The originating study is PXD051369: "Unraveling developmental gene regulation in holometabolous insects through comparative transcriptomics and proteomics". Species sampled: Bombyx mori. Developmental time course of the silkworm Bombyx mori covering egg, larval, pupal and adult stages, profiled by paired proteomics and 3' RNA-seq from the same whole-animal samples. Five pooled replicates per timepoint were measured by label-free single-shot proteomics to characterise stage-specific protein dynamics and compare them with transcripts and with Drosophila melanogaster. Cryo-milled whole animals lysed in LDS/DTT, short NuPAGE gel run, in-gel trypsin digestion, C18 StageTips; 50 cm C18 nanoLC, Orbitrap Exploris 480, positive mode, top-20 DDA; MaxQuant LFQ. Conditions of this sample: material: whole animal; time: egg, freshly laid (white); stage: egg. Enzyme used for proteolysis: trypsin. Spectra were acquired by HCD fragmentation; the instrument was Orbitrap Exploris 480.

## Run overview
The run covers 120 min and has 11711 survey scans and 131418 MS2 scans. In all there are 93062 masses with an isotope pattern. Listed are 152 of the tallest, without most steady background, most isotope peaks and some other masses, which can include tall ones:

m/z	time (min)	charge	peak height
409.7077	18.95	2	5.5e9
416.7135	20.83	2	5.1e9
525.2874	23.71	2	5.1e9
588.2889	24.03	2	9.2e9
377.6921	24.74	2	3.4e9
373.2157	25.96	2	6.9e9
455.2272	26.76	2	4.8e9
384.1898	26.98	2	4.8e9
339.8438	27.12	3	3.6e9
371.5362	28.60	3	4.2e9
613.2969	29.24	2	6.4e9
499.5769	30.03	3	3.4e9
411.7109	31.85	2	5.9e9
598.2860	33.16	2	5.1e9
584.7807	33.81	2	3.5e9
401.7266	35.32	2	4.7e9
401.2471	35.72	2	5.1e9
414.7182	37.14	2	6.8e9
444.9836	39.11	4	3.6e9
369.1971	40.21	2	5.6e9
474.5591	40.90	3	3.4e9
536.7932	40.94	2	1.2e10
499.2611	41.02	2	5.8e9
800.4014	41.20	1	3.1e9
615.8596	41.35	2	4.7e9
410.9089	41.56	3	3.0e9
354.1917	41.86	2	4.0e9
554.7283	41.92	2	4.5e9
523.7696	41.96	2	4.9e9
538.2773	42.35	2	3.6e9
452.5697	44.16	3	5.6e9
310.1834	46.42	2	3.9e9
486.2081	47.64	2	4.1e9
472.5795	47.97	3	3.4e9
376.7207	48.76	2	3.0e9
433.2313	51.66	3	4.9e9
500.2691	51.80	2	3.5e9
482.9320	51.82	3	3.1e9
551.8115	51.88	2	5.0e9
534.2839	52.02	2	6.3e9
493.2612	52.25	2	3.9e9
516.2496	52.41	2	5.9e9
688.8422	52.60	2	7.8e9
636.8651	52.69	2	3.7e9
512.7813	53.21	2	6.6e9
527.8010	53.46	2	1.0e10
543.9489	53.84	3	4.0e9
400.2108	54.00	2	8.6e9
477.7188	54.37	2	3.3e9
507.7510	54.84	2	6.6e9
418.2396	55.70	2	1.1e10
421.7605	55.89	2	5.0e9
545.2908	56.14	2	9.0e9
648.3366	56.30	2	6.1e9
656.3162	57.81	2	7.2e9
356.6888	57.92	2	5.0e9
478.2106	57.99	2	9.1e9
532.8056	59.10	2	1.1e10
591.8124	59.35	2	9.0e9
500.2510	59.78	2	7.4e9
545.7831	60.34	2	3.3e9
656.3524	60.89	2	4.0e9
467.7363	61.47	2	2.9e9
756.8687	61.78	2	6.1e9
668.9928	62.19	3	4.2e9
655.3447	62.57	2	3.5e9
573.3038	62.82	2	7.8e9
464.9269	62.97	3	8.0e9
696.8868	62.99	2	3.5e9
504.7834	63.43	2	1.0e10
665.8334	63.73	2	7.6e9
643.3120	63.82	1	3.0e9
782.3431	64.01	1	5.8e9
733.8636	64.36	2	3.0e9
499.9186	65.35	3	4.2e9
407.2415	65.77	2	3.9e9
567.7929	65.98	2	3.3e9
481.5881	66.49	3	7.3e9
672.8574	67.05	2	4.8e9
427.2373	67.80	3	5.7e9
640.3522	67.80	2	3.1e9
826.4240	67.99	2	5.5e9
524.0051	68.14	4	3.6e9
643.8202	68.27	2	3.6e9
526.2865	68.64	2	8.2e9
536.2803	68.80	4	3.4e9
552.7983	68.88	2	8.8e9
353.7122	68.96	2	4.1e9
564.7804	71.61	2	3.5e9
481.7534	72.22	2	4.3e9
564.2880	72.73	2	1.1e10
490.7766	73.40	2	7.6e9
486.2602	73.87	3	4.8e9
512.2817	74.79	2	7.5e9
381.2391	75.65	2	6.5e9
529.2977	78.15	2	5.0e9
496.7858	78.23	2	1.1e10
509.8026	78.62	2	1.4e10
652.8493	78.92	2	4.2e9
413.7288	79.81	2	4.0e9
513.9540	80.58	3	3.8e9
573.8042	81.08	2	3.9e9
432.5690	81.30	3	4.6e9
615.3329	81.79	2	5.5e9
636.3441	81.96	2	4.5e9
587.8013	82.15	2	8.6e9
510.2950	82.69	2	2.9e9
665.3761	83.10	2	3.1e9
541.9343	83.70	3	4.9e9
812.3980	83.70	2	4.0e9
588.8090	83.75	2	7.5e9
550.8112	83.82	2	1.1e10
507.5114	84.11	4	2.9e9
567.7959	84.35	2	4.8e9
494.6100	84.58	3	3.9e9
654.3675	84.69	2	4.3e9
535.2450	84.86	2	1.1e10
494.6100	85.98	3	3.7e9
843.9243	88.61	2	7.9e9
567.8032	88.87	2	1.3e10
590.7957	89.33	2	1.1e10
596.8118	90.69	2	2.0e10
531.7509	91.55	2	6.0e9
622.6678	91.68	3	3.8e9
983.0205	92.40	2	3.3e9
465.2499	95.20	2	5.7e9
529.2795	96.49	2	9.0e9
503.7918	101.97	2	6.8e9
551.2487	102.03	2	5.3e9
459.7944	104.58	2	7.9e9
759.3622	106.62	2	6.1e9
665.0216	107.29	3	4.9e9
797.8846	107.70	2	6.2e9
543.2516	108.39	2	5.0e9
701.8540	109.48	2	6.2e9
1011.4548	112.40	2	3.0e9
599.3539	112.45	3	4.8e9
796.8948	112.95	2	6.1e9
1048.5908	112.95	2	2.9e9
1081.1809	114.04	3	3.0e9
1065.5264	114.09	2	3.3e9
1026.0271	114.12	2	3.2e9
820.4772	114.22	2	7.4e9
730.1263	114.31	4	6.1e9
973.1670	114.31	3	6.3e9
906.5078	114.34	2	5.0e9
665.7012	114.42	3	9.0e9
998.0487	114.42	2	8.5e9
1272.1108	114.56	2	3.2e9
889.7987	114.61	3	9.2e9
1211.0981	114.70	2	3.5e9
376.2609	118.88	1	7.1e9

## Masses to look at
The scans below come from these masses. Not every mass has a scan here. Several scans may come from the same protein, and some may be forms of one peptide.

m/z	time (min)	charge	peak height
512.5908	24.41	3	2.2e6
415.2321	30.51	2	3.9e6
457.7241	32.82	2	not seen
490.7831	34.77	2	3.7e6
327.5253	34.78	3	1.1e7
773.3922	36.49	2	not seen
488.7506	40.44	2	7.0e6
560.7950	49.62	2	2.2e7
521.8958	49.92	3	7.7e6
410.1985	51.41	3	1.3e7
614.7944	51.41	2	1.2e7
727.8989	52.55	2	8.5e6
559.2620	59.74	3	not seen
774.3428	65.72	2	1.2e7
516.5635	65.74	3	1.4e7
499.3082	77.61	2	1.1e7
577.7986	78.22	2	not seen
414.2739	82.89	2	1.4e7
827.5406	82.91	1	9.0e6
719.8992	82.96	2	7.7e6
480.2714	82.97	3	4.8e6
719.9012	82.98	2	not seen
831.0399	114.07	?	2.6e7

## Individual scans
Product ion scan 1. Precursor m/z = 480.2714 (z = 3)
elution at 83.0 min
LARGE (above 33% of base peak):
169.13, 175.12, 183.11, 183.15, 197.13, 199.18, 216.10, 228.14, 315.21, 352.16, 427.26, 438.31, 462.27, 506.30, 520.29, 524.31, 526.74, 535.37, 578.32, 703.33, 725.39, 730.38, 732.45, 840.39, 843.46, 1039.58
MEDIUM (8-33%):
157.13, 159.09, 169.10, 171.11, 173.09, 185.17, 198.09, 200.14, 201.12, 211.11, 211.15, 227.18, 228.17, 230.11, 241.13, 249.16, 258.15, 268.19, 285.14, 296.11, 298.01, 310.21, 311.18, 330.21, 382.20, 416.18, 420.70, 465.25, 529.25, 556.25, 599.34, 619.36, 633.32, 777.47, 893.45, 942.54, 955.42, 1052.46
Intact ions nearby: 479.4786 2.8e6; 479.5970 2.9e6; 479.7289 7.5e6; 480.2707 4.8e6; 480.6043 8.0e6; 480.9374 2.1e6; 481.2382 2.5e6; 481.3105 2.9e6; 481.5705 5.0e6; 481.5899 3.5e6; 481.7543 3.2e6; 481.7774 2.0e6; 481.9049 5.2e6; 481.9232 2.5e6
Potential peptides:
1) LNTAPVIMHFPAK | 99%
From: Tumor suppressor candidate 3 (A0A8R2M0A9)
Labelled peaks: 200.14 = a2; 201.12 = y2-NH3; 211.11 = b2-NH3; 228.14 = b2; 310.21 = internal PVI; 311.18 = b3-H2O; 315.21 = y3; 416.18 = internal MHF; 462.27 = y4; 520.29 = y9 2+; 599.34 = y5; 725.39 = internal PVIMHF; 730.38 = y6; 843.46 = y7; 942.54 = y8; 1039.58 = y9

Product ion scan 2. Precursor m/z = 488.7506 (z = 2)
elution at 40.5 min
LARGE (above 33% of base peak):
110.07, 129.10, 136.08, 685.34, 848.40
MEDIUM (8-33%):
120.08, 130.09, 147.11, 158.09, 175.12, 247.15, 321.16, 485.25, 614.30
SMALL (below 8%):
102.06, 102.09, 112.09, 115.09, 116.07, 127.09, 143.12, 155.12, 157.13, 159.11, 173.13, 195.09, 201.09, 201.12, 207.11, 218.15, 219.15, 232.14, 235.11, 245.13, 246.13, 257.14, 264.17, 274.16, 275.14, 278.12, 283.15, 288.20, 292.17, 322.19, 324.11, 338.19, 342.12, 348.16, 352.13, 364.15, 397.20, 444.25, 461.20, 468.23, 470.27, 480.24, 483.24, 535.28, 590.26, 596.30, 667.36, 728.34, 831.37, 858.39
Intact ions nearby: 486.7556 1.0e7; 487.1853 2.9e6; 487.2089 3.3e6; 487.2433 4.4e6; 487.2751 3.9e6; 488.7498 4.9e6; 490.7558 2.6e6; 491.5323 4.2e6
Potential peptides:
1) KYAEFYR | 99%
From: Mitochondrial cytochrome c oxidase subunit VIc/VIIs domain-containing protein (A0A8R1WK62)
Labelled peaks: 102.06 = E immonium; 112.09 = R-NH3 immonium; 120.08 = F immonium; 136.08 = Y immonium; 158.09 = y1-NH3; 175.12 = y1; 201.09 = internal AE; 207.11 = internal YA-CO; 235.11 = internal YA; 264.17 = a2; 274.16 = b2-H2O; 292.17 = b2; 321.16 = y2-NH3; 338.19 = y2; 348.16 = internal AEF; 364.15 = internal YAE; 468.23 = y3-NH3; 480.24 = precursor-NH3 2+; 485.25 = y3; 614.30 = y4; 685.34 = y5; 831.37 = y6-NH3; 848.40 = y6

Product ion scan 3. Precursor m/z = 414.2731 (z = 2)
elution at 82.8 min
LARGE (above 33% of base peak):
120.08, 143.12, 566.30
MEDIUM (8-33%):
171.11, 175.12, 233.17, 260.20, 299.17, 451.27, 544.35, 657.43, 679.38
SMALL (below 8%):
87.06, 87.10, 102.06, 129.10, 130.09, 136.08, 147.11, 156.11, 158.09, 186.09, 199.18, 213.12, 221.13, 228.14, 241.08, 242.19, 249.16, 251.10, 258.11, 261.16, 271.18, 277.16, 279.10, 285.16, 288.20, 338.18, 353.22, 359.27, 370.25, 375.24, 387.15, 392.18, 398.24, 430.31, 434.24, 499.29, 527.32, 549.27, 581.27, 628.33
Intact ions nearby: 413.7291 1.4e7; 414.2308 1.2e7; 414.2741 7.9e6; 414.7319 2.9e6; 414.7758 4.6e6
Potential peptides:
1) GLLNAVIK | 99%
From: Mitochondrial cytochrome c oxidase subunit VIc/VIIs domain-containing protein (A0A8R1WK62)
Labelled peaks: 87.06 = N immonium; 129.10 = y1-H2O; 130.09 = y1-NH3; 143.12 = a2; 147.11 = y1; 171.11 = b2; 242.19 = y2-H2O; 260.20 = y2; 285.16 = internal NAV; 299.17 = internal LNA; 359.27 = y3; 370.25 = a4; 398.24 = b4; 430.31 = y4; 451.27 = b5-H2O; 527.32 = y5-NH3; 544.35 = y5; 657.43 = y6

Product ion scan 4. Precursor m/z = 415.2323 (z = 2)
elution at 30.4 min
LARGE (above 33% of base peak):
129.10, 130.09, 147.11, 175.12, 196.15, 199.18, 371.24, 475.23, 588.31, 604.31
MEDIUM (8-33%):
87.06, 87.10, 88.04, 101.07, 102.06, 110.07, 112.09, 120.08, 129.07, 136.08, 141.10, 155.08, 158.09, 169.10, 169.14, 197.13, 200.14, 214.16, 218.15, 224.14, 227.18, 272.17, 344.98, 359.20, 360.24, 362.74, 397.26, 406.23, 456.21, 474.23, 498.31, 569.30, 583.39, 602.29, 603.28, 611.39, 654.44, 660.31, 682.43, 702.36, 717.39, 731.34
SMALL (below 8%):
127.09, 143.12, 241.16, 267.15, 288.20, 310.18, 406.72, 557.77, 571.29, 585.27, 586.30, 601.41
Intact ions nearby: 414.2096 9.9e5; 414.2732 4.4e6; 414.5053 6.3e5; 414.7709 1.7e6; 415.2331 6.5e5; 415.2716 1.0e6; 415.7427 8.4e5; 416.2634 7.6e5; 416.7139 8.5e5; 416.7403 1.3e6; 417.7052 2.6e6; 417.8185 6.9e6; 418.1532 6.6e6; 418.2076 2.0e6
Potential peptides:
1) QLIGNER | 90%
From: Mitochondrial cytochrome c oxidase subunit VIc/VIIs domain-containing protein (A0A8R1WK62)
Labelled peaks: 87.06 = N immonium; 101.07 = a1; 102.06 = E immonium; 112.09 = R-NH3 immonium; 158.09 = y1-NH3; 175.12 = y1; 214.16 = a2; 224.14 = b2-H2O; 406.23 = precursor-H2O 2+; 406.72 = precursor-NH3 2+; 475.23 = y4; 571.29 = y5-NH3; 588.31 = y5

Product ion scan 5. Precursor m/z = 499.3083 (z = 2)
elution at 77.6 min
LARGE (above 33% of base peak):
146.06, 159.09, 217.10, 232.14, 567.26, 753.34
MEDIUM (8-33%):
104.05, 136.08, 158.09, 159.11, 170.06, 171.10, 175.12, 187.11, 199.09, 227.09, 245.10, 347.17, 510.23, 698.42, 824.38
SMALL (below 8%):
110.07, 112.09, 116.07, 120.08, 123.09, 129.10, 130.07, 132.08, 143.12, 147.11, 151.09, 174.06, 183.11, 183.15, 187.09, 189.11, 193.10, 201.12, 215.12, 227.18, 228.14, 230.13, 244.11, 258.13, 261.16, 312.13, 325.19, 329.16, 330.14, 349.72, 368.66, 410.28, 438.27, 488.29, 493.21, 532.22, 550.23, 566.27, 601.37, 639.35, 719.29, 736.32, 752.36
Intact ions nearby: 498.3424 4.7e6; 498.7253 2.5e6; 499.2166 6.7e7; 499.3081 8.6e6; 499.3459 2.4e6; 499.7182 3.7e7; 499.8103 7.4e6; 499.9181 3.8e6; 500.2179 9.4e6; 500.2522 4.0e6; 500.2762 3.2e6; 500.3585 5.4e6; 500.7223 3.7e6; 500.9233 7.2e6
Potential peptides:
1) SVIPLNINK | 90%
From: Tumor suppressor candidate 3 (A0A8R2M0A9)
Labelled peaks: 129.10 = y1-H2O; 147.11 = y1; 159.11 = a2; 187.11 = b2; 261.16 = y2; 349.72 = y6 2+; 488.29 = y4; 601.37 = y5; 698.42 = y6

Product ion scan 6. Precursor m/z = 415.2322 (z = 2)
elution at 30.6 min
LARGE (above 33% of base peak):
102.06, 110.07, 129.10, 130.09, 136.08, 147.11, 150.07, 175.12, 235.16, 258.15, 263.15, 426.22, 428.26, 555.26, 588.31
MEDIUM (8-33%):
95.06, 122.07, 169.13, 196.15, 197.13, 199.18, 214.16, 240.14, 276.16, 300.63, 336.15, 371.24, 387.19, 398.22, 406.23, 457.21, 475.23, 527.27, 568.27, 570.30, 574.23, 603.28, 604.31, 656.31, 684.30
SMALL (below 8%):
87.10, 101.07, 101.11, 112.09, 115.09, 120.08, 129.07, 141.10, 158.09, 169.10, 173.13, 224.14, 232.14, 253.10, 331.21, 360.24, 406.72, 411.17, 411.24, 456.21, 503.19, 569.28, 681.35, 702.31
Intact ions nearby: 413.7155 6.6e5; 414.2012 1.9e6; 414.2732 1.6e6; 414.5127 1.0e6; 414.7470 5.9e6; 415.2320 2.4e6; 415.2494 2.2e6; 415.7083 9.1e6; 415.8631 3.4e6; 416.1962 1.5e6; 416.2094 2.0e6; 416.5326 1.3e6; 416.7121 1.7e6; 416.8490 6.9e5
The same precursor as scan 4 and at about the same time. Recurring here: that scan's y1, y4 and y5.
Potential peptides:
1) QLIGNER | 90%
From: Mitochondrial cytochrome c oxidase subunit VIc/VIIs domain-containing protein (A0A8R1WK62)
Labelled peaks: 101.07 = a1; 102.06 = E immonium; 112.09 = R-NH3 immonium; 158.09 = y1-NH3; 175.12 = y1; 214.16 = a2; 224.14 = b2-H2O; 406.72 = precursor-NH3 2+; 457.21 = y4-H2O; 475.23 = y4; 570.30 = y5-H2O; 588.31 = y5

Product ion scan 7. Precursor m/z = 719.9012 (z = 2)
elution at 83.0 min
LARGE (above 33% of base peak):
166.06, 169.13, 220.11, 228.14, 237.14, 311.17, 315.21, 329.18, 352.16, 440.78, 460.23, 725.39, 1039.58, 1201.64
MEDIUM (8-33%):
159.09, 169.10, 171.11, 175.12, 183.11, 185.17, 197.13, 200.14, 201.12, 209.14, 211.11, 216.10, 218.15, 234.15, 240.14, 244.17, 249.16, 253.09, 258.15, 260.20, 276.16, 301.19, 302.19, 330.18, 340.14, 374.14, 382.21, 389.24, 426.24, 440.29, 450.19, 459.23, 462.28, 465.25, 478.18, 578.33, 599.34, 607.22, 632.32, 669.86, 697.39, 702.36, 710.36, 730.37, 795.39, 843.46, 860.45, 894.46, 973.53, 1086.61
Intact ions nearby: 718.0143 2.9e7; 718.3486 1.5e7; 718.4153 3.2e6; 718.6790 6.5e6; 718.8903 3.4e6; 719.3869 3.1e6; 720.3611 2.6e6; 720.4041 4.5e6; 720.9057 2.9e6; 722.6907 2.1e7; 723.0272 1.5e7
The same neutral mass as scan 1, at another charge and at about the same time. The peaks in common include that scan's b2, y3, y4, y5, y6, y7 and y9.
Potential peptides:
1) LNTAPVIMHFPAK | 99%
From: Tumor suppressor candidate 3 (A0A8R2M0A9)
Labelled peaks: 200.14 = a2; 201.12 = y2-NH3; 211.11 = b2-NH3; 218.15 = y2; 228.14 = b2; 301.19 = a3; 311.17 = b3-H2O; 315.21 = y3; 329.18 = b3; 382.21 = b4-H2O; 462.28 = y4; 599.34 = y5; 725.39 = internal PVIMHF; 730.37 = y6; 843.46 = y7; 1039.58 = y9

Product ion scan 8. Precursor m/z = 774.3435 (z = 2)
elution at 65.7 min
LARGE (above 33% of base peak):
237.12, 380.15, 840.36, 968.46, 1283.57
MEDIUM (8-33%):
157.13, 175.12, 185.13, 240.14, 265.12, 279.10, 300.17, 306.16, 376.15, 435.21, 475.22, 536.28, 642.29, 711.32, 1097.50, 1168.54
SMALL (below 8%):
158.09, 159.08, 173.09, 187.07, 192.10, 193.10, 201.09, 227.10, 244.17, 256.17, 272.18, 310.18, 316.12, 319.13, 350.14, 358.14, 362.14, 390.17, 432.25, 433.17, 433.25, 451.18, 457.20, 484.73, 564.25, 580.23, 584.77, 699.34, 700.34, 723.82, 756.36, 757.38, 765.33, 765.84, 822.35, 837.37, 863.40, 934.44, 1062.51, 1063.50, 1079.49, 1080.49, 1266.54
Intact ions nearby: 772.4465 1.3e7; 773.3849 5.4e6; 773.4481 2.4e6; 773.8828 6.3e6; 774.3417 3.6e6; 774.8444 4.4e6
Potential peptides:
1) TYDAEKEFEEMR | 99%
From: Mitochondrial cytochrome c oxidase subunit VIc/VIIs domain-containing protein (A0A8R1WK62)
Labelled peaks: 158.09 = y1-NH3; 159.08 = internal DA-CO; 173.09 = internal AE-CO; 175.12 = y1; 187.07 = internal DA; 201.09 = internal AE; 237.12 = a2; 265.12 = b2; 279.10 = internal YD; 306.16 = y2; 316.12 = internal DAE; 350.14 = internal YDA; 362.14 = b3-H2O; 380.15 = b3; 433.17 = b4-H2O; 435.21 = y3; 451.18 = b4; 484.73 = y7 2+; 564.25 = y4; 580.23 = b5; 584.77 = y9 2+; 642.29 = y10 2+; 711.32 = y5; 723.82 = y11 2+; 822.35 = y6-H2O; 837.37 = b7; 840.36 = y6; 968.46 = y7; 1079.49 = y8-H2O; 1097.50 = y8; 1168.54 = y9; 1266.54 = y10-NH3; 1283.57 = y10

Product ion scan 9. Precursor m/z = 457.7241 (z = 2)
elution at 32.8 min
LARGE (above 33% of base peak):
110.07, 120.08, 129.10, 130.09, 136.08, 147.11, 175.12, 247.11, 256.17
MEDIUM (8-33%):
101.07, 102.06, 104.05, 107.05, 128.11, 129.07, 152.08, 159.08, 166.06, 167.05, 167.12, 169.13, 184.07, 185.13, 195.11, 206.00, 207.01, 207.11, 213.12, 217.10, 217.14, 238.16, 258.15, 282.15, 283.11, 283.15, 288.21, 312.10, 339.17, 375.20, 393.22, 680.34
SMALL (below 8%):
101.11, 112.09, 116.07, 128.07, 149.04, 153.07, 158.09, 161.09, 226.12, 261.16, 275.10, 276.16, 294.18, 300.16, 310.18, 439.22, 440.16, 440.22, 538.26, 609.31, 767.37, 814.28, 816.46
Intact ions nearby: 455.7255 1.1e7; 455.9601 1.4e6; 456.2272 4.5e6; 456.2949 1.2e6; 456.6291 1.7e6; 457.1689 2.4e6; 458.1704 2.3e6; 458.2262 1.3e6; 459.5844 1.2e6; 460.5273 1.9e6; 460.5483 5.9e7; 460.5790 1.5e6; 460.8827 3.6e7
Potential peptides:
1) FSAAYNNK | 99%
From: Tumor suppressor candidate 3 (A0A8R2M0A9)
Labelled peaks: 101.11 = K immonium; 120.08 = F immonium; 129.10 = y1-H2O; 130.09 = y1-NH3; 136.08 = Y immonium; 147.11 = y1; 207.11 = a2; 217.10 = b2-H2O; 261.16 = y2; 375.20 = y3; 538.26 = y4; 609.31 = y5; 680.34 = y6; 767.37 = y7

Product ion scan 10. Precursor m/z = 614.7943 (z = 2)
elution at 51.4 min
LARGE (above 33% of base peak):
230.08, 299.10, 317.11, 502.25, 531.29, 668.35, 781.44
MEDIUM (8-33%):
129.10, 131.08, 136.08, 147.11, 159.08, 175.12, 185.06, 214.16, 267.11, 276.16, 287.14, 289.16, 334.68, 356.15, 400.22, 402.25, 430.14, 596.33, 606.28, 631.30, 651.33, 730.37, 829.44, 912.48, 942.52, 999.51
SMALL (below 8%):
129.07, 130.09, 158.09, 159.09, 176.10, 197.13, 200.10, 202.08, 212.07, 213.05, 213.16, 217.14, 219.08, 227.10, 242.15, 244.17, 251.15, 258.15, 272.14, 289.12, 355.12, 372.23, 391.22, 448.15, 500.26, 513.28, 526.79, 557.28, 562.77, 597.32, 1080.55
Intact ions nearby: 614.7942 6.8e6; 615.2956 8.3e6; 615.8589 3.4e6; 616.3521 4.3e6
Potential peptides:
1) DNSMIHELNR | 99%
From: Transport protein Sec61 alpha subunit (733068, Q19AA9)
Labelled peaks: 158.09 = y1-NH3; 175.12 = y1; 202.08 = a2; 212.07 = b2-H2O; 213.05 = b2-NH3; 219.08 = internal SM; 230.08 = b2; 251.15 = internal IH; 267.11 = internal HE; 272.14 = y2-NH3; 289.12 = a3; 289.16 = y2; 299.10 = b3-H2O; 317.11 = b3; 334.68 = y5 2+; 391.22 = y6 2+; 402.25 = y3; 430.14 = b4-H2O; 448.15 = b4; 500.26 = y8 2+; 513.28 = y4-H2O; 531.29 = y4; 557.28 = y9 2+; 606.28 = precursor-NH3 2+; 651.33 = y5-NH3; 668.35 = y5; 781.44 = y6; 912.48 = y7; 999.51 = y8

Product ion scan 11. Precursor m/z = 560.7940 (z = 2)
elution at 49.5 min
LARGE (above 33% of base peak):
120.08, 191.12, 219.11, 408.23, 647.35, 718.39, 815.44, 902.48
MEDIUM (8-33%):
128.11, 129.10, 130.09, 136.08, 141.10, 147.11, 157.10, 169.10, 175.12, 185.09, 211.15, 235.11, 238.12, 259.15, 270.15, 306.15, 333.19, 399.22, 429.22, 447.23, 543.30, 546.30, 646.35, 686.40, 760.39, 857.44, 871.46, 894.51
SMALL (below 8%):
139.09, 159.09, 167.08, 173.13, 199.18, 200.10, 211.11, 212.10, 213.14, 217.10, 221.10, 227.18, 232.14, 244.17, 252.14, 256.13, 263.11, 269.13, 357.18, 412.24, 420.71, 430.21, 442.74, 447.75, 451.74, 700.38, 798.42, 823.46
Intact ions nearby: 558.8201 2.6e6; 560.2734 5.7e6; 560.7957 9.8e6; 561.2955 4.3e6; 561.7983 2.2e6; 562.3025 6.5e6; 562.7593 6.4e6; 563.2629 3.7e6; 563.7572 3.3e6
Potential peptides:
1) AFSPATVNTGR | 99%
From: Transport protein Sec61 alpha subunit (733068, Q19AA9)
Labelled peaks: 120.08 = F immonium; 141.10 = internal PA-CO; 157.10 = internal SP-CO; 167.08 = internal SP-H2O; 169.10 = internal PA; 175.12 = y1; 185.09 = internal SP; 191.12 = a2; 217.10 = internal FS-H2O; 219.11 = b2; 232.14 = y2; 235.11 = internal FS; 238.12 = internal SPA-H2O; 252.14 = internal PAT-H2O; 256.13 = internal SPA; 270.15 = internal PAT; 306.15 = b3; 333.19 = y3; 399.22 = y8-H2O 2+; 408.23 = y8 2+; 429.22 = y4-H2O; 430.21 = y4-NH3; 442.74 = y9-H2O 2+; 447.23 = y4; 451.74 = y9 2+; 546.30 = y5; 647.35 = y6; 700.38 = y7-H2O; 718.39 = y7; 798.42 = y8-NH3; 815.44 = y8; 902.48 = y9

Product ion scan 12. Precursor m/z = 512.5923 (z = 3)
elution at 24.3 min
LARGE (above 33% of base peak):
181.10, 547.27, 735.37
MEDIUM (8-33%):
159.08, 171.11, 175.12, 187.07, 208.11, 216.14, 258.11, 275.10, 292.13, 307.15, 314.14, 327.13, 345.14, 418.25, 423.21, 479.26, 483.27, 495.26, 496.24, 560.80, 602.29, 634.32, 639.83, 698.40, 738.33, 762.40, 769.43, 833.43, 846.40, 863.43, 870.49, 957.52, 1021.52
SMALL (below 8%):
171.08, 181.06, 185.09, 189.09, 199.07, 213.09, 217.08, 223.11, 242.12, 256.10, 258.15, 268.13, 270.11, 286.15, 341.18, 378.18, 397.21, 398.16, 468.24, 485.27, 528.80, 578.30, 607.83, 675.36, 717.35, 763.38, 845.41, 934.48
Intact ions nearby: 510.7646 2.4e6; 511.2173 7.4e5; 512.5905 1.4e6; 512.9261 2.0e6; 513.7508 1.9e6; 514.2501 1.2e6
Potential peptides:
1) AGESAVSTASKPQM[Oxidation]R | 99%
From: Mitochondrial cytochrome c oxidase subunit VIc/VIIs domain-containing protein (A0A8R1WK62)
Labelled peaks: 175.12 = y1; 258.11 = b3; 258.15 = internal SAV; 327.13 = b4-H2O; 345.14 = b4; 398.16 = b5-H2O; 483.27 = y4-CH4SO; 528.80 = y10-CH4SO 2+; 547.27 = y4; 560.80 = y10 2+; 607.83 = y12-CH4SO 2+; 639.83 = y12 2+; 675.36 = y5; 698.40 = y6-CH4SO; 762.40 = y6; 769.43 = y7-CH4SO; 833.43 = y7; 870.49 = y8-CH4SO; 934.48 = y8; 957.52 = y9-CH4SO; 1021.52 = y9

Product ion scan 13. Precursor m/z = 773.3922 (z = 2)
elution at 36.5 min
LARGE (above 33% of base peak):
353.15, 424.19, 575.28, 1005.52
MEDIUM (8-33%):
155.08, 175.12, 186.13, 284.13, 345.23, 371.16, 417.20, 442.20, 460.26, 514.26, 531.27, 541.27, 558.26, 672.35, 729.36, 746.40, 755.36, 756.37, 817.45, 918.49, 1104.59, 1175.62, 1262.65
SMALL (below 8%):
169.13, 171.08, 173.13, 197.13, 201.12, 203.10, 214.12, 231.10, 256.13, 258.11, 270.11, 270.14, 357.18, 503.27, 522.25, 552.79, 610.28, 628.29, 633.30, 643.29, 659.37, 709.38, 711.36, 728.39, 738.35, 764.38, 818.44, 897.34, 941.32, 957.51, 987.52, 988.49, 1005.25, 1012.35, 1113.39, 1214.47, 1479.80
Potential peptides:
1) [Delta:H(2)C(2)]-AGESAVSTASKPQMR | 90%
From: Mitochondrial cytochrome c oxidase subunit VIc/VIIs domain-containing protein (A0A8R1WK62)
Labelled peaks: 155.08 = b2; 175.12 = y1; 256.13 = a3; 284.13 = b3; 353.15 = b4-H2O; 371.16 = b4; 424.19 = b5-H2O; 442.20 = b5; 531.27 = y4; 541.27 = b6; 552.79 = y10 2+; 610.28 = b7-H2O; 628.29 = b7; 659.37 = y5; 728.39 = y6-H2O; 746.40 = y6; 764.38 = precursor-H2O 2+; 817.45 = y7; 918.49 = y8; 987.52 = y9-H2O; 988.49 = y9-NH3; 1005.52 = y9; 1104.59 = y10; 1175.62 = y11; 1262.65 = y12

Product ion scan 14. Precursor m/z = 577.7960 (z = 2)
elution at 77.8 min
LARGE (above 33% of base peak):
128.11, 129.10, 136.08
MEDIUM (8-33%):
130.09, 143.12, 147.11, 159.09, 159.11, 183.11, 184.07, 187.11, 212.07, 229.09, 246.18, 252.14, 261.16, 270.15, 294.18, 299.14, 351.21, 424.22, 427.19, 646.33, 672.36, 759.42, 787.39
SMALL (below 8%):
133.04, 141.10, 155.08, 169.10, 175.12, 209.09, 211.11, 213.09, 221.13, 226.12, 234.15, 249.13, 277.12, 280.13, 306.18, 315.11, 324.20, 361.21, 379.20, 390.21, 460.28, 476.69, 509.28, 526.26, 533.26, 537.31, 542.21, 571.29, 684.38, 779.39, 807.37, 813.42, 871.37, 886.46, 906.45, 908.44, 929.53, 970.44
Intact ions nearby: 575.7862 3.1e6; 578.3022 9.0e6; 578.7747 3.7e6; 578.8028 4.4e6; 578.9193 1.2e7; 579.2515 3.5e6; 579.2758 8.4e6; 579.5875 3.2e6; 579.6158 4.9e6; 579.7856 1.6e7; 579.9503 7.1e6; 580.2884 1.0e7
Potential peptides:
1) NNLEFLYNK | 90%
From: Tumor suppressor candidate 3 (A0A8R2M0A9)
Labelled peaks: 129.10 = y1-H2O; 130.09 = y1-NH3; 136.08 = Y immonium; 147.11 = y1; 212.07 = b2-NH3; 229.09 = b2; 261.16 = y2; 390.21 = internal LEF; 424.22 = y3; 537.31 = y4; 684.38 = y5; 813.42 = y6

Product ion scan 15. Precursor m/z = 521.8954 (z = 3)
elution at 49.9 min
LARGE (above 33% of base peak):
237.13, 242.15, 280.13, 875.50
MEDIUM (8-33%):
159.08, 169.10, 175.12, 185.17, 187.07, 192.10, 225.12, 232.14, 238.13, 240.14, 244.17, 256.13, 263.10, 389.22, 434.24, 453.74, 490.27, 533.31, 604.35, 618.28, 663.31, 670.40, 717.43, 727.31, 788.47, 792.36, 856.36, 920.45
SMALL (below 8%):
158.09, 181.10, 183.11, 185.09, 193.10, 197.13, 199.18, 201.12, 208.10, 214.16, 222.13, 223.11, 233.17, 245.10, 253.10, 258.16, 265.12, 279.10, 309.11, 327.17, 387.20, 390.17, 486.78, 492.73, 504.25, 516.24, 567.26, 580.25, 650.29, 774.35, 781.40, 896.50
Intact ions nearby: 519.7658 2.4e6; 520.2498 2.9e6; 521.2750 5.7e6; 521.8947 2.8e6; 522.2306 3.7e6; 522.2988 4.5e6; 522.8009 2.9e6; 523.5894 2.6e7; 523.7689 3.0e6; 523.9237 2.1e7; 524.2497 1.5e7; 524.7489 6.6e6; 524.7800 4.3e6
Relative to scan 8, the neutral mass is about 15.99 Da heavier. Shared peaks include that scan's b2 and y1. Shifted by that mass, divided by the ion's charge: scan 8's y5 to 727.31, y6 to 856.36, y10 2+ to 650.29.
Potential peptides:
1) TYDAEKEFEEM[Oxidation]R | 90%
From: Mitochondrial cytochrome c oxidase subunit VIc/VIIs domain-containing protein (A0A8R1WK62)
Labelled peaks: 158.09 = y1-NH3; 175.12 = y1; 237.13 = a2; 258.16 = y2-CH4SO; 265.12 = b2; 387.20 = y3-CH4SO; 492.73 = b8 2+; 516.24 = y4-CH4SO; 618.28 = y10-CH4SO 2+; 650.29 = y10 2+; 663.31 = y5-CH4SO; 727.31 = y5; 792.36 = y6-CH4SO; 856.36 = y6; 920.45 = y7-CH4SO
Another precursor seems to contribute: APSALAVSATR, charge 2, m/z 522.30; its peaks: 169.10 = b2; 256.13 = b3; 327.17 = b4; 434.24 = y4; 533.31 = y5; 604.35 = y6; 717.43 = y7; 788.47 = y8; 875.50 = y9

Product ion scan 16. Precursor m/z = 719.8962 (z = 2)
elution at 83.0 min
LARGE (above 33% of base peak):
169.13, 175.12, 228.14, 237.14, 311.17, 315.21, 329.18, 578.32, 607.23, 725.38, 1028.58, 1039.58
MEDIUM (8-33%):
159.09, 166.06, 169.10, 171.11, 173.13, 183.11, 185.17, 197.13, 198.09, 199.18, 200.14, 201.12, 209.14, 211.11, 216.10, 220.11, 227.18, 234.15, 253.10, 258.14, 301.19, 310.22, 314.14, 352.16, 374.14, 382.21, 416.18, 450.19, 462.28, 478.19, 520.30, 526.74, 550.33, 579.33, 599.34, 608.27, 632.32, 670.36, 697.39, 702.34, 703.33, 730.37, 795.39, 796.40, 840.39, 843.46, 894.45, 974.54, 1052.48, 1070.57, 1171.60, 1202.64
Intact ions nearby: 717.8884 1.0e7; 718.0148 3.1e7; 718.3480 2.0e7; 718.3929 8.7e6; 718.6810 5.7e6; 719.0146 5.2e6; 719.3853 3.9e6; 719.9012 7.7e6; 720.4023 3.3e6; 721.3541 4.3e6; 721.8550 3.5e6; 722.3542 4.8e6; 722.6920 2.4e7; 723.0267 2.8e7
Same precursor as scan 7 and at about the same time. The peaks in common include scan 7's b2, b3, y3, y4, y6, y7 and y9.
Potential peptides:
1) LNTAPVIMHFPAK | 90%
From: Tumor suppressor candidate 3 (A0A8R2M0A9)
Labelled peaks: 200.14 = a2; 201.12 = y2-NH3; 211.11 = b2-NH3; 228.14 = b2; 301.19 = a3; 310.22 = internal PVI; 311.17 = b3-H2O; 315.21 = y3; 329.18 = b3; 382.21 = b4-H2O; 416.18 = internal MHF; 462.28 = y4; 520.30 = y9 2+; 578.32 = internal PVIMH; 725.38 = internal PVIMHF; 730.37 = y6; 843.46 = y7; 1039.58 = y9

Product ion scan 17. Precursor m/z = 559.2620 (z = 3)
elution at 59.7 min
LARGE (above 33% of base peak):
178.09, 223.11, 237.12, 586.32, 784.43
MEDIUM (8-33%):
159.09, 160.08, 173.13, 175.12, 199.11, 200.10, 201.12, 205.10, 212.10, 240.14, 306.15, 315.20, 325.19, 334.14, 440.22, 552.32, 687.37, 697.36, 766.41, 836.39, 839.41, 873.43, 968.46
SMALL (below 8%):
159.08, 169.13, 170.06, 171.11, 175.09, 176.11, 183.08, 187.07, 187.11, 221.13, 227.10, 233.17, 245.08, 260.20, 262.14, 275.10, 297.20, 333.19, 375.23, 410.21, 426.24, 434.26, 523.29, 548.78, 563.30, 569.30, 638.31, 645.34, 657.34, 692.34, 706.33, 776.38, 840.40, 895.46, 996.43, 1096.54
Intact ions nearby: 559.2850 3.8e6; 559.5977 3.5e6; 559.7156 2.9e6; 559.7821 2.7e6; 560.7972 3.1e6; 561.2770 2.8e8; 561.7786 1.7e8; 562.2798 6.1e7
Against scan 8, this peptide measures about 128.09 Da heavier. Moved by the same mass: scan 8's y2 to 434.26 (y3 here), y3 to 563.30 (y4 here), y4 to 692.34 (y5 here), y5 to 839.41 (y6 here), y6 to 968.46 (y7 here).
Potential peptides:
1) TYDAEKEFEEMRK | 90%
From: Mitochondrial cytochrome c oxidase subunit VIc/VIIs domain-containing protein (A0A8R1WK62)
Labelled peaks: 237.12 = a2; 434.26 = y3; 548.78 = y8 2+; 563.30 = y4; 692.34 = y5; 706.33 = y11 2+; 839.41 = y6; 968.46 = y7; 1096.54 = y8

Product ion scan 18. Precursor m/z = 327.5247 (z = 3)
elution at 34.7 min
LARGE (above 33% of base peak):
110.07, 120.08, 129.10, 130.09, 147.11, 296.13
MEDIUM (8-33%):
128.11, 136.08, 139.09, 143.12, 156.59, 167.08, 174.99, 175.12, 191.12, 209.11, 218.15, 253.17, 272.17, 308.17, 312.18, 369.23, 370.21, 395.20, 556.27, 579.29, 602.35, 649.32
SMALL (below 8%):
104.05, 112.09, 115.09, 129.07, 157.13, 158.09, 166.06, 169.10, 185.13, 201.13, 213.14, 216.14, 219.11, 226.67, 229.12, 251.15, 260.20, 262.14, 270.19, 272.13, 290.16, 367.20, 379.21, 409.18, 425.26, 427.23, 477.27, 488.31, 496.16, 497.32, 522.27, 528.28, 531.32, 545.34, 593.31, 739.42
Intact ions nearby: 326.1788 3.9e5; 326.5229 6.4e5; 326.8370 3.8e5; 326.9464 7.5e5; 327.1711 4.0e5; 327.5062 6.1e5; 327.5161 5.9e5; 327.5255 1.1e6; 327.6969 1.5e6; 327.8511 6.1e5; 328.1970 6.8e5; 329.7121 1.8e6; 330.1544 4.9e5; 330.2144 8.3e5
Potential peptides:
1) AGIHAEAIAK | 99%
From: Tumor suppressor candidate 3 (A0A8R2M0A9)
Labelled peaks: 110.07 = H immonium; 129.07 = b2; 129.10 = y1-H2O; 130.09 = y1-NH3; 147.11 = y1; 201.13 = y2-NH3; 218.15 = y2; 272.13 = internal AEA; 308.17 = internal GIH; 370.21 = y7 2+; 379.21 = b4; 531.32 = y5; 579.29 = b6; 602.35 = y6; 739.42 = y7

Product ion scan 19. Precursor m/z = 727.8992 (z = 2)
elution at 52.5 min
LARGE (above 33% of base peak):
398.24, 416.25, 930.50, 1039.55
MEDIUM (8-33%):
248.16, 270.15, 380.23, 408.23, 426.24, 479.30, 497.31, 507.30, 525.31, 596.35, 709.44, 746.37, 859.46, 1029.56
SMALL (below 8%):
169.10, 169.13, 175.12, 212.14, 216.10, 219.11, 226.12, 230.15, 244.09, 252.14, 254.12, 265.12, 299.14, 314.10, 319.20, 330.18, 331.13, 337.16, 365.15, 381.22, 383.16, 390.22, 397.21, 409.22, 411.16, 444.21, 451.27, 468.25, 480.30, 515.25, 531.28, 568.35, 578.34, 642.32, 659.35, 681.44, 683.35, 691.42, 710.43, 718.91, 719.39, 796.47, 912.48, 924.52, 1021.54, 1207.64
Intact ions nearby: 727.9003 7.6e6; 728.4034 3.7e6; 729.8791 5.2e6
Potential peptides:
1) LNTAPVIM[Oxidation]HFPAK | 30%
2) LNTPAVIM[Oxidation]HFPAK | 5%
3) ARGAGRGGGGGGAVGAAR | 5%
From: Tumor suppressor candidate 3 (A0A8R2M0A9), if the peptide is right
Labelled peaks (best match): 568.35 = a6; 578.34 = b6-H2O; 596.35 = b6; 691.42 = b7-H2O; 709.44 = b7; 719.39 = precursor-NH3 2+; 746.37 = y6; 859.46 = y7

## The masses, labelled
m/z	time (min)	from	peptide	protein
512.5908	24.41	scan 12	AGESAVSTASKPQM[Oxidation]R	Mitochondrial cytochrome c oxidase subunit VIc/VIIs domain-containing protein (A0A8R1WK62)
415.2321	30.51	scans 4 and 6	QLIGNER	Mitochondrial cytochrome c oxidase subunit VIc/VIIs domain-containing protein (A0A8R1WK62)
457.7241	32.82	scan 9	FSAAYNNK	Tumor suppressor candidate 3 (A0A8R2M0A9)
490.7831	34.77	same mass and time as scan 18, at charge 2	AGIHAEAIAK	Tumor suppressor candidate 3 (A0A8R2M0A9)
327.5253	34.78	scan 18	AGIHAEAIAK	Tumor suppressor candidate 3 (A0A8R2M0A9)
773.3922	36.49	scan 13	[Delta:H(2)C(2)]-AGESAVSTASKPQMR	Mitochondrial cytochrome c oxidase subunit VIc/VIIs domain-containing protein (A0A8R1WK62)
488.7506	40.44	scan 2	KYAEFYR	Mitochondrial cytochrome c oxidase subunit VIc/VIIs domain-containing protein (A0A8R1WK62)
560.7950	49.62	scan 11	AFSPATVNTGR	Transport protein Sec61 alpha subunit (Q19AA9)
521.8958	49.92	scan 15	TYDAEKEFEEM[Oxidation]R	Mitochondrial cytochrome c oxidase subunit VIc/VIIs domain-containing protein (A0A8R1WK62)
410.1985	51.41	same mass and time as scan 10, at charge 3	DNSMIHELNR	Transport protein Sec61 alpha subunit (Q19AA9)
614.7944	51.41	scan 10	DNSMIHELNR	Transport protein Sec61 alpha subunit (Q19AA9)
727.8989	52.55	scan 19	LNTAPVIM[Oxidation]HFPAK (only a guess)	Tumor suppressor candidate 3 (A0A8R2M0A9), if the peptide is right
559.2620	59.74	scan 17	TYDAEKEFEEMRK	Mitochondrial cytochrome c oxidase subunit VIc/VIIs domain-containing protein (A0A8R1WK62)
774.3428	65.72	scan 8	TYDAEKEFEEMR	Mitochondrial cytochrome c oxidase subunit VIc/VIIs domain-containing protein (A0A8R1WK62)
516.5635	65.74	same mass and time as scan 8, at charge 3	TYDAEKEFEEMR	Mitochondrial cytochrome c oxidase subunit VIc/VIIs domain-containing protein (A0A8R1WK62)
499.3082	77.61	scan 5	SVIPLNINK	Tumor suppressor candidate 3 (A0A8R2M0A9)
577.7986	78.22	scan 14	NNLEFLYNK	Tumor suppressor candidate 3 (A0A8R2M0A9)
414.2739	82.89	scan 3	GLLNAVIK	Mitochondrial cytochrome c oxidase subunit VIc/VIIs domain-containing protein (A0A8R1WK62)
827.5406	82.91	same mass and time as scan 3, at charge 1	GLLNAVIK	Mitochondrial cytochrome c oxidase subunit VIc/VIIs domain-containing protein (A0A8R1WK62)
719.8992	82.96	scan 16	LNTAPVIMHFPAK	Tumor suppressor candidate 3 (A0A8R2M0A9)
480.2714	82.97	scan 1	LNTAPVIMHFPAK	Tumor suppressor candidate 3 (A0A8R2M0A9)
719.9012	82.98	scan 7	LNTAPVIMHFPAK	Tumor suppressor candidate 3 (A0A8R2M0A9)
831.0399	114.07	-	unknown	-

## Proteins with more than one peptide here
- Scans 1, 5, 7, 9, 14, 16 and 18: 5 peptides of Tumor suppressor candidate 3 (A0A8R2M0A9). These scans cover residues 42-50, 96-103, 123-135, 149-158 and 198-206 of its 332 residues. Scan 19 may belong here too.
- Scans 2, 3, 4, 6, 8, 12, 13, 15 and 17: 6 peptides of Mitochondrial cytochrome c oxidase subunit VIc/VIIs domain-containing protein (A0A8R1WK62). These scans cover residues 2-24, 43-49 and 52-71 of its 78 residues.
- Scans 10 and 11: 2 peptides of Transport protein Sec61 alpha subunit (733068, Q19AA9). These scans cover residues 195-205 and 406-415 of its 476 residues.